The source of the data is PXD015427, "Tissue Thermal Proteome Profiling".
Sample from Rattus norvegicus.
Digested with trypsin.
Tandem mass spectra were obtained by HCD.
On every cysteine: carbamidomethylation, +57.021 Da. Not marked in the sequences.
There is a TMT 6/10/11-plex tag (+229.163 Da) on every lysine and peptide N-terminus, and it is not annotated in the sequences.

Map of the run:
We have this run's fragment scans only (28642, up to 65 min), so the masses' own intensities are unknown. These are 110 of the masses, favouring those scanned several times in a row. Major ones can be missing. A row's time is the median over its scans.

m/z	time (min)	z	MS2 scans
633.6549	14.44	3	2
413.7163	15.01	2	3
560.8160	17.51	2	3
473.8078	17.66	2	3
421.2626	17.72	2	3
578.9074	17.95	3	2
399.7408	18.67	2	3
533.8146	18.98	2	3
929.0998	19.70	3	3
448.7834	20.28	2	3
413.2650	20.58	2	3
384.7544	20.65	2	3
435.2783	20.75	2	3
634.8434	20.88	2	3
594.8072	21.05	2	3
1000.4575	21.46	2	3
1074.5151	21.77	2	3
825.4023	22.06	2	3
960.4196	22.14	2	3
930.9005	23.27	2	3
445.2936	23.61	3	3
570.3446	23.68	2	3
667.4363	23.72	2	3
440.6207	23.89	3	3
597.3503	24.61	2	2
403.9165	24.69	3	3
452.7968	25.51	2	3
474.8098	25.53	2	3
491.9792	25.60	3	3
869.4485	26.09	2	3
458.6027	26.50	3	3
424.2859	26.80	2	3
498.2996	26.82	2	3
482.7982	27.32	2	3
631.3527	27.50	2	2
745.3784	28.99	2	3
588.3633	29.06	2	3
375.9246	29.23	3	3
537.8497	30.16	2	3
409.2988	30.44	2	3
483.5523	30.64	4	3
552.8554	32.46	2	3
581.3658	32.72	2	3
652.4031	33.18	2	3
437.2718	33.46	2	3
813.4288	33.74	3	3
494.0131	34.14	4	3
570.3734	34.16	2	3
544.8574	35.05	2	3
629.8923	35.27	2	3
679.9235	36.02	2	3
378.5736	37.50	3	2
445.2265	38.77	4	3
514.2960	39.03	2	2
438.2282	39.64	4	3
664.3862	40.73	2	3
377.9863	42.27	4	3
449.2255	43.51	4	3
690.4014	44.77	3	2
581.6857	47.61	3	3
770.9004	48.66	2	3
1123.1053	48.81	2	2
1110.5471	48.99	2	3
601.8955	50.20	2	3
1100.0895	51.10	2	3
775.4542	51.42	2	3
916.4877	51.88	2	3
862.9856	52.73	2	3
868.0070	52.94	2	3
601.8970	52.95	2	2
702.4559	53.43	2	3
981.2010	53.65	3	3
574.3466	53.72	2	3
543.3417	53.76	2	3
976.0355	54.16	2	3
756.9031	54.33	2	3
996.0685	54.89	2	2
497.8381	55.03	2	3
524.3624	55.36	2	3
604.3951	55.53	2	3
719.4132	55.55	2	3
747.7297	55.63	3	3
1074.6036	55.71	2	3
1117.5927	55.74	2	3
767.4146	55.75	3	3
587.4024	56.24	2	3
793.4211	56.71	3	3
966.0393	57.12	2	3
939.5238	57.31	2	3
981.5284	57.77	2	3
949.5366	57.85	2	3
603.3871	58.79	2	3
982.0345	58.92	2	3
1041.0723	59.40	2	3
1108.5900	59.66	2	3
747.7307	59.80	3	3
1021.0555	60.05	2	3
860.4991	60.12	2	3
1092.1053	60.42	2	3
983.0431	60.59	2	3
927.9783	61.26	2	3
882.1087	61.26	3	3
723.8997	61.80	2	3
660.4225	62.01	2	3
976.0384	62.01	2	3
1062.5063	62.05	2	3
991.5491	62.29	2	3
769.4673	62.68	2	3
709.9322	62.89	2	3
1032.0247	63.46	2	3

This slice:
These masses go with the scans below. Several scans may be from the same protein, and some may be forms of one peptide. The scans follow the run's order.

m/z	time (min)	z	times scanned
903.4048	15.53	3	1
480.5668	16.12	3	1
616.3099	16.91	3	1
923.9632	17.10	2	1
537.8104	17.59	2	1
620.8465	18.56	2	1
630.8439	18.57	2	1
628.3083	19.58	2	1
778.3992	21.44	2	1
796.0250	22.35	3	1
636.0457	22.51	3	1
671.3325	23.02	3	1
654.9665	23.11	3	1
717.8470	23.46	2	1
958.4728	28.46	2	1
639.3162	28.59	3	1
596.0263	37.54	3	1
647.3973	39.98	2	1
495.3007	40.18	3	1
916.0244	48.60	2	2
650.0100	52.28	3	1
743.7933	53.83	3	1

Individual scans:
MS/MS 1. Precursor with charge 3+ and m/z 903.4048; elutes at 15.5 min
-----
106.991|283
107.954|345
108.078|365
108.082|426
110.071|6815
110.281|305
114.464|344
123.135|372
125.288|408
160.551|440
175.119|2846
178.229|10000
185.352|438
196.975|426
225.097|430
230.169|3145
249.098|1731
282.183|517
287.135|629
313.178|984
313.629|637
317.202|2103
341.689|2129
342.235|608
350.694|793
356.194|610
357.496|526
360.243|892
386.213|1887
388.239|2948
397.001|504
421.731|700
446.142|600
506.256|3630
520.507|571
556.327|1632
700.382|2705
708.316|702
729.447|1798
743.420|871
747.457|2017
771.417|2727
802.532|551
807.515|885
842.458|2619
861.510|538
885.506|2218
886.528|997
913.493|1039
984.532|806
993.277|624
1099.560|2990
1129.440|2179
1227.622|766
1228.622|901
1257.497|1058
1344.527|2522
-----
Putative IDs:
  SAPASGAAAADQHSQSSCSSDTTER - secure, 99%
Protein: YY1 associated factor 2 (Yaf2, D3ZII7)
Peak identities:
immonium H	110.071
y1	175.119
HS internal	225.097
tag ion	230.169
y2-NH3	287.135
b1	317.202
a2	360.243
b2	388.239
y4	506.256
b4	556.327
b6	700.382
y6	708.316
a7	743.420
b7	771.417
b8	842.458
b9	913.493
b10	984.532
b11	1099.560
y10	1129.440
b12	1227.622
b12 M+1	1228.622
y11	1257.497
y12	1344.527

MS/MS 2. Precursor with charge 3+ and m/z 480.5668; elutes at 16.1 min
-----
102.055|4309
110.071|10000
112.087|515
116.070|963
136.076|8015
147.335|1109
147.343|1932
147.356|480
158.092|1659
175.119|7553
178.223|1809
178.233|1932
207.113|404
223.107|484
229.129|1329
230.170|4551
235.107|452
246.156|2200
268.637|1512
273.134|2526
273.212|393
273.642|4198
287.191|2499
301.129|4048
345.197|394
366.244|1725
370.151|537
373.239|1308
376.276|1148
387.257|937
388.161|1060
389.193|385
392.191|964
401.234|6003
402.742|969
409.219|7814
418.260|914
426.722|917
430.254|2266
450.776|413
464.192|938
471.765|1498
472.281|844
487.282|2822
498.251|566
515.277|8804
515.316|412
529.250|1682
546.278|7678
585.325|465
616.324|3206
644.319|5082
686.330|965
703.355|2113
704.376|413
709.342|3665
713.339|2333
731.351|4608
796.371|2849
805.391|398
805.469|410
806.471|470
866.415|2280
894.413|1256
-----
Putative IDs:
  GNNESYHYAR - secure, 99%
Protein: 1,4-alpha-glucan branching enzyme (Gbe1, A0A0G2JTB2)
Peak identities:
immonium E	102.055
immonium H	110.071
immonium R-NH3	112.087
immonium Y	136.076
y1-NH3	158.092
y1	175.119
YA-CO internal	207.113
y2-NH3	229.129
tag ion	230.170
YA internal	235.107
y2	246.156
YH-CO internal	273.134
y4^2+	273.642
b1	287.191
YH internal	301.129
SYH-H2O internal	370.151
a2	373.239
SYH internal	388.161
y3-NH3	392.191
b2	401.234
y3	409.219
YHY internal	464.192
a3	487.282
b3-NH3	498.251
b3	515.277
y4-NH3	529.250
y4	546.278
a4	616.324
b4	644.319
a5	703.355
y5	709.342
b5-H2O	713.339
b5	731.351
y6	796.371
a6	866.415
b6	894.413

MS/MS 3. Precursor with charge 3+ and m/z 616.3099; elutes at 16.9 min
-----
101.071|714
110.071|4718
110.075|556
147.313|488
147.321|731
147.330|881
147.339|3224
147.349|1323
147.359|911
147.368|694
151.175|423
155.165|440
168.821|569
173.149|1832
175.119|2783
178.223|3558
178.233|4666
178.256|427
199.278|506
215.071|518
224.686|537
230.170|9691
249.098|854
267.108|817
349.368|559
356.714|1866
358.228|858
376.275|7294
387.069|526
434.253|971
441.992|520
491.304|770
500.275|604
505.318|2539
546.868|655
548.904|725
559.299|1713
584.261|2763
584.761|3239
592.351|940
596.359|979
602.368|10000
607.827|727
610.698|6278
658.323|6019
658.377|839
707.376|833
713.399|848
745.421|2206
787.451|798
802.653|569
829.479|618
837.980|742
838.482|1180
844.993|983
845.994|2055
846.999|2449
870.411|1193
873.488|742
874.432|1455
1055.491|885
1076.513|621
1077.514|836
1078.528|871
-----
Putative IDs:
  TNNVSEHEDTDK - secure, 99%
Protein: Coatomer subunit beta (Copb1, P23514)
Peak identities:
immonium H	110.071
tag ion	230.170
y1	376.275
y2	491.304
b3	559.299
y3	592.351
b4	658.377
y4	707.376
b6	874.432

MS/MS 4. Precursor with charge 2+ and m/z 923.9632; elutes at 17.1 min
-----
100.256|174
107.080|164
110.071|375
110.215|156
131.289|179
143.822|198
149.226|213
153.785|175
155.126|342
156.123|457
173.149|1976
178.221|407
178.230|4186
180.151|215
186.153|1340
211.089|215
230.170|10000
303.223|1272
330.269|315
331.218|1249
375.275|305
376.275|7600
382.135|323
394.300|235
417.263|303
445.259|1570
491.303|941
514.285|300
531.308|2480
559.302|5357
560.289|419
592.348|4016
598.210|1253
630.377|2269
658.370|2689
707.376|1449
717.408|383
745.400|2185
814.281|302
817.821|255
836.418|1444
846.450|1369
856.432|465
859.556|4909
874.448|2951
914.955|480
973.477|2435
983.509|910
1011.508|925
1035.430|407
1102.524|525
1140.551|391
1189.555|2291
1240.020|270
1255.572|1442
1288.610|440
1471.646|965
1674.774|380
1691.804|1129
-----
Same neutral mass as scan 3, in a different charge state and at about the same time. Shared peaks include scan 3's b3, b4, b6, y1, y2, y3 and y4.
Putative IDs:
  TNNVSEHEDTDK - secure, 99%
Protein: Coatomer subunit beta (Copb1, P23514)
Peak identities:
immonium H	110.071
tag ion	230.170
a1	303.223
b1	331.218
y1	376.275
HED internal	382.135
a2	417.263
b2	445.259
y2	491.303
a3	531.308
b3	559.302
y3	592.348
a4	630.377
b4	658.370
y4	707.376
a5	717.408
b5	745.400
y5	836.418
a6	846.450
b6-H2O	856.432
b6	874.448
parent-H2O^2+	914.955
y6	973.477
a7	983.509
b7	1011.508
y7	1102.524
b8	1140.551
y8	1189.555
b9	1255.572
y9	1288.610
b11	1471.646

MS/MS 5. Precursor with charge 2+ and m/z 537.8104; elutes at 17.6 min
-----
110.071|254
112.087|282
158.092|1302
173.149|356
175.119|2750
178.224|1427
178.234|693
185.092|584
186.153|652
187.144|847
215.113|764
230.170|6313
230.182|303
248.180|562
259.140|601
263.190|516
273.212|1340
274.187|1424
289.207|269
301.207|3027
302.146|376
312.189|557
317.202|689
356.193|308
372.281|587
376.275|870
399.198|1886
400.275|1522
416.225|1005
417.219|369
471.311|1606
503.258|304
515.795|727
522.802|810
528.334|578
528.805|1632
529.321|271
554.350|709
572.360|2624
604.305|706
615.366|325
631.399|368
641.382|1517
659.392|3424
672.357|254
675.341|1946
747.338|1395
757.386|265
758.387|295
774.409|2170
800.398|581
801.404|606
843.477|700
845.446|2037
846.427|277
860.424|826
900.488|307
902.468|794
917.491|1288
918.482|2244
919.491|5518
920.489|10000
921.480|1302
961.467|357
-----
Putative IDs:
  AVATSPSGR - secure, 99%
Protein: Serine/threonine-protein kinase WNK3 (Wnk3, A0A1W2Q671)
Peak identities:
immonium R-NH3	112.087
y1-NH3	158.092
y1	175.119
y2-NH3	215.113
tag ion	230.170
a1	273.212
b1	301.207
y3-NH3	302.146
a2	372.281
y4-NH3	399.198
b2	400.275
y4	416.225
b3	471.311
y5	503.258
parent-H2O^2+	528.805
b4-H2O	554.350
b4	572.360
y6	604.305
a5	631.399
b5-H2O	641.382
b5	659.392
y7	675.341
y8-NH3	757.386
y8	774.409
b7	843.477

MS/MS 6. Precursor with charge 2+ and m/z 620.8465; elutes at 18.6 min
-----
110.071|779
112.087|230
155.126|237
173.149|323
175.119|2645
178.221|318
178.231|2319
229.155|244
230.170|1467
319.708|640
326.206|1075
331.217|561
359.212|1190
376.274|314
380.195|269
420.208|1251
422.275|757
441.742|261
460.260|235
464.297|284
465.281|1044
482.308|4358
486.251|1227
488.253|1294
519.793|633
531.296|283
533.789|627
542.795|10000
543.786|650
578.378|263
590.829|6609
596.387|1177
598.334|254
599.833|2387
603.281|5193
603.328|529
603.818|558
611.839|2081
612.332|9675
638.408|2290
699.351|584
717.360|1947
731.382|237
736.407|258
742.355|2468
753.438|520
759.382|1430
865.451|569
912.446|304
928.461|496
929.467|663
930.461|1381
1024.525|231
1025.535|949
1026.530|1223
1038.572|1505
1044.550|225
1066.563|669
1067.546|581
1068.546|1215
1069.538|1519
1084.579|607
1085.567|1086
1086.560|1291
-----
Putative IDs:
  EEDRPPLR - secure, 98%
Protein: Coatomer subunit beta (Copb1, P23514)
Peak identities:
immonium R-NH3	112.087
y1	175.119
tag ion	230.170
y5^2+	319.708
a1	331.217
b1	359.212
b4^2+	380.195
b5-NH3^2+	420.208
y7^2+	441.742
a2	460.260
y4-H2O	464.297
y4-NH3	465.281
y4	482.308
b2	488.253
b7^2+	533.789
b3	603.281
parent-H2O^2+	611.839
parent-NH3^2+	612.332
y5	638.408
a4	731.382
y6-NH3	736.407
b4-NH3	742.355
y6	753.438
b4	759.382
y7-NH3	865.451
a7	1038.572
b7	1066.563

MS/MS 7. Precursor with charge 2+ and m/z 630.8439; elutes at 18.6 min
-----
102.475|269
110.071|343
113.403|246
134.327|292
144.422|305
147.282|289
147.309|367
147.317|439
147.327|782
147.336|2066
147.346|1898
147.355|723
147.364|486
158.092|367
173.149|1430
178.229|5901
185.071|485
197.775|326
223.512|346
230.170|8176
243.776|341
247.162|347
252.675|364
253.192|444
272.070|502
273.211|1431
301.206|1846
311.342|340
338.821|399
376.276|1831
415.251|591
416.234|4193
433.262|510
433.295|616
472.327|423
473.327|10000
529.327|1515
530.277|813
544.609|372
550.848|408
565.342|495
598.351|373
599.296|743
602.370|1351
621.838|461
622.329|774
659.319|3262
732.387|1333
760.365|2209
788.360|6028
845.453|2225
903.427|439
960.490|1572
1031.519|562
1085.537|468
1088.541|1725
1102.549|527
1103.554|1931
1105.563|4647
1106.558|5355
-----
Putative IDs:
  ADNEEPK - secure, 99%
Protein: Nuclear pore complex protein Nup153 (Nup153, P49791)
Peak identities:
tag ion	230.170
a1	273.211
b1	301.206
y1	376.276
b2	416.234
y2	473.327
b3	530.277
y3	602.370
parent-H2O^2+	621.838
parent-NH3^2+	622.329
b4	659.319
a5	760.365
b5	788.360
y5	845.453
y6	960.490

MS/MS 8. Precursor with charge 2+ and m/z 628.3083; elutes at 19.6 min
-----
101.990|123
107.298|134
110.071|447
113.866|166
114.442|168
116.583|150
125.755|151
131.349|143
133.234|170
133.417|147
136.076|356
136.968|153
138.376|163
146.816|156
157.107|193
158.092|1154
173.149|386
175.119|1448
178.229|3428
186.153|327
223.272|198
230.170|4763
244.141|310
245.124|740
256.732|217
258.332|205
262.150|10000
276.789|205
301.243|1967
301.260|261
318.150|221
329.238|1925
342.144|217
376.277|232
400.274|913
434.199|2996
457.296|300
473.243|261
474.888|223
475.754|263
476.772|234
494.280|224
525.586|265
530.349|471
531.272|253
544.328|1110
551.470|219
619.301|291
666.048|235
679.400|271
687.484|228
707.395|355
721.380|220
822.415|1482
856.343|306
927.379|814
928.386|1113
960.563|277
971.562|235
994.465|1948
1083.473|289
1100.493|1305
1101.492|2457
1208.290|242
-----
Putative IDs:
  VAGSYDGDSR - secure, 99%
Protein: Serine-protein kinase ATM (Atm, A0ABK0LQX5)
Peak identities:
immonium Y	136.076
y1-H2O	157.107
y1-NH3	158.092
y1	175.119
tag ion	230.170
y2-H2O	244.141
y2-NH3	245.124
y2	262.150
a1	301.243
b1	329.238
b2	400.274
y4	434.199
b3	457.296
b4	544.328
parent-H2O^2+	619.301
a5	679.400
b5	707.395
b6	822.415
y8	856.343
y9	927.379
b8	994.465

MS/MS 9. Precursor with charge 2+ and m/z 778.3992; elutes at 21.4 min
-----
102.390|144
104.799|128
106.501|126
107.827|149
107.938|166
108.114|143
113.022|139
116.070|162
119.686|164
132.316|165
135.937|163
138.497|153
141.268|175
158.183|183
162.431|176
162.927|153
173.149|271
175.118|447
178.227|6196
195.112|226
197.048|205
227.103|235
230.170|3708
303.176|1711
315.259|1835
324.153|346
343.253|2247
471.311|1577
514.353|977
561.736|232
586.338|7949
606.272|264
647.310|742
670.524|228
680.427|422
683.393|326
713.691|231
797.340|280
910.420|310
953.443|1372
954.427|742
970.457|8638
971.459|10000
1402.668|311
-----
Putative IDs:
  IQDPPESQEQR - secure, 99%
Protein: Gem-associated protein 7 (rCG_54304, A6J8P8)
Peak identities:
y1	175.118
PP internal	195.112
PE internal	227.103
tag ion	230.170
y2	303.176
a1	315.259
y5^2+	324.153
b1	343.253
b2	471.311
b3	586.338
y5	647.310
b4	683.393
y8	970.457
y8 M+1	971.459

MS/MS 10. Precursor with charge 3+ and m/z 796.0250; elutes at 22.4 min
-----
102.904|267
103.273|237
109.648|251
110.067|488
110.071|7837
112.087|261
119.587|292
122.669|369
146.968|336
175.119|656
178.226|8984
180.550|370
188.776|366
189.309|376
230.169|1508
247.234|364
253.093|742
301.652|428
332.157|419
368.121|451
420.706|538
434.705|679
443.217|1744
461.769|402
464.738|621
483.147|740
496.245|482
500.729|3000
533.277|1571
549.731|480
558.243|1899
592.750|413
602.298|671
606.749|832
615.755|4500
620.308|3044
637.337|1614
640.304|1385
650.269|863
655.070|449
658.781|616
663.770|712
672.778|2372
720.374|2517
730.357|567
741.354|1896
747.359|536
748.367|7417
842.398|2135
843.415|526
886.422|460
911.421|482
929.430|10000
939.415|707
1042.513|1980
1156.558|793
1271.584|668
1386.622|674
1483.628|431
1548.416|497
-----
Putative IDs:
  DSTSQHDDDNISTTSGFSSR - secure, 99%
Protein: Nuclear pore complex protein Nup153 (Nup153, P49791)
Peak identities:
immonium H	110.071
immonium R-NH3	112.087
y1	175.119
tag ion	230.169
HD internal	253.093
y3-NH3	332.157
HDD internal	368.121
b6-NH3^2+	434.705
b6^2+	443.217
HDDD internal	483.147
b7^2+	500.729
b3	533.277
b8-NH3^2+	549.731
b8^2+	558.243
b4-H2O	602.298
b9-H2O^2+	606.749
b9^2+	615.755
b4	620.308
y6	640.304
b10-H2O^2+	663.770
b10^2+	672.778
a5	720.374
b5-H2O	730.357
y7	741.354
b5	748.367
y8	842.398
y9-H2O	911.421
y9	929.430
y10	1042.513
y11	1156.558
y12	1271.584
y13	1386.622
y14-H2O	1483.628

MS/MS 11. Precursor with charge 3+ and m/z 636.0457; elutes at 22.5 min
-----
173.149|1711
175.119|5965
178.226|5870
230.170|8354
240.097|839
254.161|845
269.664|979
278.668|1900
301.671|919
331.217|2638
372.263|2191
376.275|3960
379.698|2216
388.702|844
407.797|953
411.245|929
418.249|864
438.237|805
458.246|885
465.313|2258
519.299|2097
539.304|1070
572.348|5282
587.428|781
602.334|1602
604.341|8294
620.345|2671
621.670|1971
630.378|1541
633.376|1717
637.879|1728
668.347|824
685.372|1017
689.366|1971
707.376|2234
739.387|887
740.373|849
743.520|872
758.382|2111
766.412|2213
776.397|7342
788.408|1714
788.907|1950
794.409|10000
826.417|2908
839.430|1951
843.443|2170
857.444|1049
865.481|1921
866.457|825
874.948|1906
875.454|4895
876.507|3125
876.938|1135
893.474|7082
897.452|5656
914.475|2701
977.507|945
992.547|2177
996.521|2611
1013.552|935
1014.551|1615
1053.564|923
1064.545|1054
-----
Putative IDs:
  KVGVSSEQQEK - probable, 90%
Protein: Isoform 2 of Ankyrin-3 (Ank3, O70511-2) (or a close relative)
Peak identities:
tag ion	230.170
b3^2+	372.263
y1	376.275
b5^2+	465.313
b1	587.428
y3	633.376
b3	743.520
y6	977.507
y7	1064.545
Looks chimeric with: TSTTSSVVASAEQPRR, charge 3, m/z 636.01; its peaks: y1 175.119, y2 331.217, b2 418.249, b3 519.299, b4 620.345, y5 685.372, b5 707.376, b6 794.409, y7 843.443, b7 893.474, y8 914.475, b8 992.547, y9 1013.552

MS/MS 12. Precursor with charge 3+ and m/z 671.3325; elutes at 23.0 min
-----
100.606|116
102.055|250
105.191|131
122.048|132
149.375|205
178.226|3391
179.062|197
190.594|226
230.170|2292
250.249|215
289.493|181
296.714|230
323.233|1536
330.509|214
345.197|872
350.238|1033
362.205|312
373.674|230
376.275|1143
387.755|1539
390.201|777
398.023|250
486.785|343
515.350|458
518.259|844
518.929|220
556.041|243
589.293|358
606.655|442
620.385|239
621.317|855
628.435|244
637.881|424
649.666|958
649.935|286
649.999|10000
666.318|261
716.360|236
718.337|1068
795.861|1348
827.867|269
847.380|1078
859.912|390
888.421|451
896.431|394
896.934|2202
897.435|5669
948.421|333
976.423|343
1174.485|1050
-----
Putative IDs:
  CQAEEEM[+15.9949]DEIRK - secure, 99%
Protein: peptidylprolyl isomerase (Fkbp15, A0A8I6A7U0)
Peak identities:
immonium E	102.055
tag ion	230.170
y3^2+	323.233
a1	362.205
y1	376.275
y4^2+	387.755
b1	390.201
y2-NH3	515.350
b2	518.259
b3	589.293
y3-NH3	628.435
parent-CH4SO^3+	649.999
b4	718.337
b5	847.380
a6	948.421
b6	976.423
b8-CH4SO	1174.485

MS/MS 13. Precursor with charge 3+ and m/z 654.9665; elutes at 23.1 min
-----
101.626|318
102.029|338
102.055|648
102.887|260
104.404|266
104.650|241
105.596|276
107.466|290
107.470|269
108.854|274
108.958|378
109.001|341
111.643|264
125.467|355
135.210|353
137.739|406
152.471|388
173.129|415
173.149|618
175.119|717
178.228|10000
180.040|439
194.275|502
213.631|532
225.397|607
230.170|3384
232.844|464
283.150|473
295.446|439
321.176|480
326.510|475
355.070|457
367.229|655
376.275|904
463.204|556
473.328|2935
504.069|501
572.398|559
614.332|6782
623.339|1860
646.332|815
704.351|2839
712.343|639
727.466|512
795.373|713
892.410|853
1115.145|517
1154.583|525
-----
Putative IDs:
  HSEETEEGMGALCQR - probable, 85%
Protein: Similar to chromosome 13 open reading frame 7 (Predicted) (Obi1, A6HUB2)
Peak identities:
immonium E	102.055
y1	175.119
tag ion	230.170
b3-H2O^2+	283.150
b1	367.229
y3	463.204
y6	704.351
b4	712.343
b5-H2O	795.373
y8	892.410

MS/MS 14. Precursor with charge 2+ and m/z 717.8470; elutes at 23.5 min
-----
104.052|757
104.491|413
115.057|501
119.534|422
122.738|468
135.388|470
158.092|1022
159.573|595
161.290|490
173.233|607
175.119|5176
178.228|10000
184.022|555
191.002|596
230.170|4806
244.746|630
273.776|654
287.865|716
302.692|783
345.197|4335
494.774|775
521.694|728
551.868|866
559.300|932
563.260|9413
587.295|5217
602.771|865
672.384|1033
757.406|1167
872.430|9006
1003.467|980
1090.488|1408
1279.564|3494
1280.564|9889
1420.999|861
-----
Putative IDs:
  DQNLGDMQER - probable, 90%
Protein: Cohesin subunit SA-3 (Stag3, Q99M76)
Peak identities:
immonium M	104.052
y1-NH3	158.092
y1	175.119
tag ion	230.170
b1	345.197
a3	559.300
y4	563.260
b3	587.295
b5	757.406
b6	872.430
b7	1003.467
y9	1090.488

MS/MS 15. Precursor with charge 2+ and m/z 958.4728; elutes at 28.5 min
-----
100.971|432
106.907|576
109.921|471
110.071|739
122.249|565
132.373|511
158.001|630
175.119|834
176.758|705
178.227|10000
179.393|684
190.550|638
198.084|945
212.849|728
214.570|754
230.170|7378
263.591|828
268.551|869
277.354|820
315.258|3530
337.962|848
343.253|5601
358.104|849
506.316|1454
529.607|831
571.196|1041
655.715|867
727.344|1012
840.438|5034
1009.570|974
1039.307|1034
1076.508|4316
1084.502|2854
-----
Putative IDs:
  LYPNDEDIHTANER - probable, 90%
Protein: Argininosuccinate lyase (Asl, P20673)
Peak identities:
immonium H	110.071
y1	175.119
tag ion	230.170
a1	315.258
b1	343.253
b2	506.316
PNDED internal	571.196
y6	727.344
y7	840.438
b7	1076.508
y9	1084.502

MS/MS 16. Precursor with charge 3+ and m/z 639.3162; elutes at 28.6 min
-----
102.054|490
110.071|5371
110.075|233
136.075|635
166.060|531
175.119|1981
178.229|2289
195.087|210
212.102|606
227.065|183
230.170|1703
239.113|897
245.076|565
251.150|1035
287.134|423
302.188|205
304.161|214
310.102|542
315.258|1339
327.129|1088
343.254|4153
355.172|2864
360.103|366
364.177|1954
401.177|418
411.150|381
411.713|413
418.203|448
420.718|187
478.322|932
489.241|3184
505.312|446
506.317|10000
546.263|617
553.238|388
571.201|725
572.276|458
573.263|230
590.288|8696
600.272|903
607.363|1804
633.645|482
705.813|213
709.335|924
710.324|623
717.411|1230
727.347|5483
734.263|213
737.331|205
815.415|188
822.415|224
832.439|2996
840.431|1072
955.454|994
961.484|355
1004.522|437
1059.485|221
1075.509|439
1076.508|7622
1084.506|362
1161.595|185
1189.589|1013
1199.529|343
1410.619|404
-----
Same neutral mass as scan 15, in a different charge state and at about the same time. Recurring here: that scan's b1, b2, b7, y1, y6, y7 and y9.
Putative IDs:
  LYPNDEDIHTANER - secure, 99%
Protein: Argininosuccinate lyase (Asl, P20673)
Peak identities:
immonium E	102.054
immonium H	110.071
immonium Y	136.075
y1	175.119
PN internal	212.102
DE-H2O internal	227.065
tag ion	230.170
HT internal	239.113
DE internal	245.076
IH internal	251.150
y2-NH3	287.134
y2	304.161
a1	315.258
PND internal	327.129
b1	343.254
y6-H2O^2+	355.172
DED internal	360.103
y6^2+	364.177
y3-NH3	401.177
y7-H2O^2+	411.713
y3	418.203
y7^2+	420.718
a2	478.322
y4	489.241
b2	506.317
PNDED internal	571.201
y5-H2O	572.276
y5-NH3	573.263
y5	590.288
y10^2+	600.272
parent-NH3^3+	633.645
y12^2+	705.813
y6-H2O	709.335
y6-NH3	710.324
b4	717.411
y6	727.347
b5-NH3	815.415
y7-H2O	822.415
b5	832.439
y7	840.431
y8	955.454
b6	961.484
b7-NH3	1059.485
b7	1076.508
y9	1084.506
a8	1161.595
b8	1189.589
y10	1199.529
y12	1410.619

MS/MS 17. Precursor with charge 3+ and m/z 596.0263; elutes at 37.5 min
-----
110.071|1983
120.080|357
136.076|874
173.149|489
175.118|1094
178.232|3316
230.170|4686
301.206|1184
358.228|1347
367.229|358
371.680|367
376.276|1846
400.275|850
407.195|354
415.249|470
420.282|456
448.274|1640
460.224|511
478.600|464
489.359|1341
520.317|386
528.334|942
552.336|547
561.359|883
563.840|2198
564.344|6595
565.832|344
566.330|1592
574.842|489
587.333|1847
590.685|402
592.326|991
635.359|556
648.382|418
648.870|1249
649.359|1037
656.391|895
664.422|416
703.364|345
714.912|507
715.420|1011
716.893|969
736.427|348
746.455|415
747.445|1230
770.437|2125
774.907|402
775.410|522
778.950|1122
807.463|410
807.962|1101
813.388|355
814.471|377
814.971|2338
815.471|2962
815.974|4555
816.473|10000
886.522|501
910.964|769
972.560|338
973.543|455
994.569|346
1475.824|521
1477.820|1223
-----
Putative IDs:
  QGLQNLREEIK - secure, 99%
Protein: Syntaxin-4 (Stx4, Q08850)
Peak identities:
tag ion	230.170
b1	358.228
y1	376.276
b2	415.249
y2	489.359
b7^2+	520.317
b3	528.334
y7^2+	565.832
b9^2+	649.359
b4	656.391
y10^2+	714.912
y4	747.445
b5	770.437
y5-NH3	886.522

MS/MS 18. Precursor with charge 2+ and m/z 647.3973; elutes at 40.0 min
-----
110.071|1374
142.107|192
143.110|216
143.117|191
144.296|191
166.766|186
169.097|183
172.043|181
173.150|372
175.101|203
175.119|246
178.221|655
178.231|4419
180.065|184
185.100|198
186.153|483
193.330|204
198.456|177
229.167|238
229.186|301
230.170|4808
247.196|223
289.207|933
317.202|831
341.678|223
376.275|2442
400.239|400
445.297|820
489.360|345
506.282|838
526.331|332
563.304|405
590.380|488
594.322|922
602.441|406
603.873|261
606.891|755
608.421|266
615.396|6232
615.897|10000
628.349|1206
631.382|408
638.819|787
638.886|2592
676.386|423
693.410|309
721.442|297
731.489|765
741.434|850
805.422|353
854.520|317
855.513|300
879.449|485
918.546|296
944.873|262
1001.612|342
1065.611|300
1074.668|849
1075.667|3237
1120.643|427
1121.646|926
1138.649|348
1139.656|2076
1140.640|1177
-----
Putative IDs:
  SM[+15.9949]VELIK - probable, 90%
Protein: Homeodomain-interacting protein kinase 4 (Hipk4, Q4V793)
Peak identities:
tag ion	230.170
a1	289.207
b1	317.202
y1	376.275
b2-CH4SO	400.239
y2	489.360
b3	563.304
y3	602.441
parent-CH4SO^2+	615.396
b4-CH4SO	628.349
parent-NH3^2+	638.886
y4	731.489
b5-CH4SO	741.434
b5	805.422
b6-CH4SO	854.520

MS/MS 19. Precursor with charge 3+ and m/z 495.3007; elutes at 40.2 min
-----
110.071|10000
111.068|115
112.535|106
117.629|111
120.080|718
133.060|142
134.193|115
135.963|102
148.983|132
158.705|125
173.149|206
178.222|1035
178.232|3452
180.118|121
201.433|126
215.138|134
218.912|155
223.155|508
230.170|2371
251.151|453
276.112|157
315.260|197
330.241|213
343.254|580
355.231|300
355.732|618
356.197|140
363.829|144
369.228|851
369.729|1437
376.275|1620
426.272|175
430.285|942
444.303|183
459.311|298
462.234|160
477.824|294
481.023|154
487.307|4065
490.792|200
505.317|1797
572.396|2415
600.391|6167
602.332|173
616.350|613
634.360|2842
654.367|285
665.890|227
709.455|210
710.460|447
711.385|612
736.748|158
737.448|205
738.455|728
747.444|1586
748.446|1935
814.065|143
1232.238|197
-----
Putative IDs:
  LSGLHLEEK - secure, 99%
Protein: Diphthine--ammonia ligase (Dph6, Q5M9F5)
Peak identities:
immonium H	110.071
LH-CO internal	223.155
tag ion	230.170
LH internal	251.151
a1	315.260
b1	343.254
b5^2+	369.228
y1	376.275
b2	430.285
a3	459.311
b3	487.307
y2	505.317
a4	572.396
b4	600.391
y3-H2O	616.350
y3	634.360
a5	709.455
b5	737.448
y4	747.444

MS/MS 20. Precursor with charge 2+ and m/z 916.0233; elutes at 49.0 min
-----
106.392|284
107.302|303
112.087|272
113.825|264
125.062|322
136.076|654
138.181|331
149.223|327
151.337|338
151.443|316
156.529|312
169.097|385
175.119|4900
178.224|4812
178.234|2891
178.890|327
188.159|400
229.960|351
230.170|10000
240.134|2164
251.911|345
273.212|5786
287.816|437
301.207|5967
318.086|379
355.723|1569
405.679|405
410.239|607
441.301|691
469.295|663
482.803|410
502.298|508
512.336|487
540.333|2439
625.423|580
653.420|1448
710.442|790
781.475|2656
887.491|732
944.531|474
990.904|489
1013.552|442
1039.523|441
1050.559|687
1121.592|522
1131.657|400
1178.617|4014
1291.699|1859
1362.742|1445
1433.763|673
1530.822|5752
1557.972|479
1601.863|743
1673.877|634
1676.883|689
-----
Putative IDs:
  APAAIGAYSQAVLVDR - probable, 90%
Protein: 2-iminobutanoate/2-iminopropanoate deaminase (Rida, P52759)
Peak identities:
immonium R-NH3	112.087
immonium Y	136.076
PA internal	169.097
y1	175.119
tag ion	230.170
PAA internal	240.134
a1	273.212
b1	301.207
PAAIG internal	410.239
a3	441.301
b3	469.295
y4	502.298
a4	512.336
b4	540.333
a5	625.423
b5	653.420
b6	710.442
b7	781.475
y8	887.491
b8	944.531
b9-H2O	1013.552
y9	1050.559
y10	1121.592
y11	1178.617
y12	1291.699
y13	1362.742
y14	1433.763
y15	1530.822

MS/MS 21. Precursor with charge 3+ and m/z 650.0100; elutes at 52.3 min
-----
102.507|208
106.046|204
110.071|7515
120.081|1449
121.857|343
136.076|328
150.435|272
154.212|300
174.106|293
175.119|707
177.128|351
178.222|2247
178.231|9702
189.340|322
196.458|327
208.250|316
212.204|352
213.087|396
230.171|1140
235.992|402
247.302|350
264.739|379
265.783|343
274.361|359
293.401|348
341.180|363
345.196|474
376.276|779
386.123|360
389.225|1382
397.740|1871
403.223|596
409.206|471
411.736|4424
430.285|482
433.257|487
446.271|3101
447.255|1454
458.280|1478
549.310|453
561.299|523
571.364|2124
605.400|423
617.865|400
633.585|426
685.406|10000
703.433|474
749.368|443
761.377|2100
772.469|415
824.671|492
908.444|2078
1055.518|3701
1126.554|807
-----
Putative IDs:
  DLLNHAFFAEDTGLR - secure, 99%
Protein: Serine/threonine-protein kinase WNK3 (Wnk3, A0A1W2Q671)
Peak identities:
immonium H	110.071
immonium F	120.081
y1	175.119
tag ion	230.171
b1	345.196
b5-NH3^2+	403.223
b5^2+	411.736
a2	430.285
y4	446.271
b6^2+	447.255
b2	458.280
y5	561.299
b3	571.364
b4	685.406
y7	761.377
y8	908.444
y9	1055.518
y10	1126.554

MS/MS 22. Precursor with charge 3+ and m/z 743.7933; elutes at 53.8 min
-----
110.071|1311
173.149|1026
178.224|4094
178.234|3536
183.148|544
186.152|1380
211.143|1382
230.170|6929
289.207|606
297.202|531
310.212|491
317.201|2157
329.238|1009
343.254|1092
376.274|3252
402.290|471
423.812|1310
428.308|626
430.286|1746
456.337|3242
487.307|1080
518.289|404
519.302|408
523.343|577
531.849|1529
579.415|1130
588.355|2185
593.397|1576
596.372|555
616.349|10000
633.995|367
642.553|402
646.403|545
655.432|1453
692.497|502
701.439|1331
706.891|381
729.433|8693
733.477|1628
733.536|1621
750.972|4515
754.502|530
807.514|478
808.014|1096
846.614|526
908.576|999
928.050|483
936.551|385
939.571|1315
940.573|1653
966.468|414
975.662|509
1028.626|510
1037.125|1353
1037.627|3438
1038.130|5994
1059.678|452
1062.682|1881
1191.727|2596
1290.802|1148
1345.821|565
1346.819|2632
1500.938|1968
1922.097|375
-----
Putative IDs:
  SLGEIPIVESEIKK - secure, 99%
Protein: Coatomer subunit beta (Copb1, P23514)
Peak identities:
IP-CO internal	183.148
IP internal	211.143
tag ion	230.170
a1	289.207
PIV internal	310.212
b1	317.201
y1	376.274
a2	402.290
y3^2+	423.812
b2	430.286
b3	487.307
y5^2+	531.849
a4	588.355
y6^2+	596.372
b4	616.349
a5	701.439
b5	729.433
y2	733.536
y9^2+	750.972
y10^2+	807.514
y3	846.614
b7	939.571
y4	975.662
y5	1062.682
y6	1191.727
y7	1290.802
y9	1500.938

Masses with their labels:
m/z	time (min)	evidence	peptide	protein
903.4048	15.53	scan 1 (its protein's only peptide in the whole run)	SAPASGAAAADQHSQSSCSSDTTER	Yaf2 (rests on one peptide)
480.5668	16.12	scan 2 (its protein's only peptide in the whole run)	GNNESYHYAR	Gbe1 (rests on one peptide)
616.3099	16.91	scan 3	TNNVSEHEDTDK	Copb1
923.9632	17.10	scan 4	TNNVSEHEDTDK	Copb1
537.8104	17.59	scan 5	AVATSPSGR	Wnk3
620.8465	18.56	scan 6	EEDRPPLR	Copb1
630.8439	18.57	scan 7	ADNEEPK	Nup153
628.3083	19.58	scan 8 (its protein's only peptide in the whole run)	VAGSYDGDSR	Atm (rests on one peptide)
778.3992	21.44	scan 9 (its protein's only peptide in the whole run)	IQDPPESQEQR	Gem-associated protein 7 (A6J8P8) (rests on one peptide)
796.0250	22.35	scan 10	DSTSQHDDDNISTTSGFSSR	Nup153
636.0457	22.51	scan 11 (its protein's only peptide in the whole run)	KVGVSSEQQEK	Ank3 (or a close relative) (rests on one peptide)
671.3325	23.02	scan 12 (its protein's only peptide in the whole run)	CQAEEEM[+15.9949]DEIRK	Fkbp15 (rests on one peptide)
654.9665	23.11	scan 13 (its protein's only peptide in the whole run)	HSEETEEGMGALCQR	Obi1 (rests on one peptide)
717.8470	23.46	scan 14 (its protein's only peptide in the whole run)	DQNLGDMQER	Stag3 (rests on one peptide)
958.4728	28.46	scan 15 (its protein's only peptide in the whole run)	LYPNDEDIHTANER	Asl (rests on one peptide)
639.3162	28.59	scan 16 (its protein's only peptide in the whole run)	LYPNDEDIHTANER	Asl (rests on one peptide)
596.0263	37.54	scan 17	QGLQNLREEIK	Stx4
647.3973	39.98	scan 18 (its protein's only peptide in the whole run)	SM[+15.9949]VELIK	Hipk4 (rests on one peptide)
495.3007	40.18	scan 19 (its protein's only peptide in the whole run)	LSGLHLEEK	Dph6 (rests on one peptide)
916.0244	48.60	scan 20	APAAIGAYSQAVLVDR	Rida
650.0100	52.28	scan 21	DLLNHAFFAEDTGLR	Wnk3
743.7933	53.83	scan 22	SLGEIPIVESEIKK	Copb1

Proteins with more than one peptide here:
- Scans 3, 4, 6 and 22: 3 peptides of Coatomer subunit beta (Copb1, P23514). These scans cover residues 367-378, 482-495 and 536-543 of its 953 residues.
- Scans 5 and 21: 2 peptides of Serine/threonine-protein kinase WNK3 (Wnk3, A0A1W2Q671). These scans cover residues 136-144 and 397-411 of its 1745 residues.
- Scans 7 and 10: 2 peptides of Nuclear pore complex protein Nup153 (Nup153, P49791). These scans cover residues 172-191 and 1115-1121 of its 1468 residues.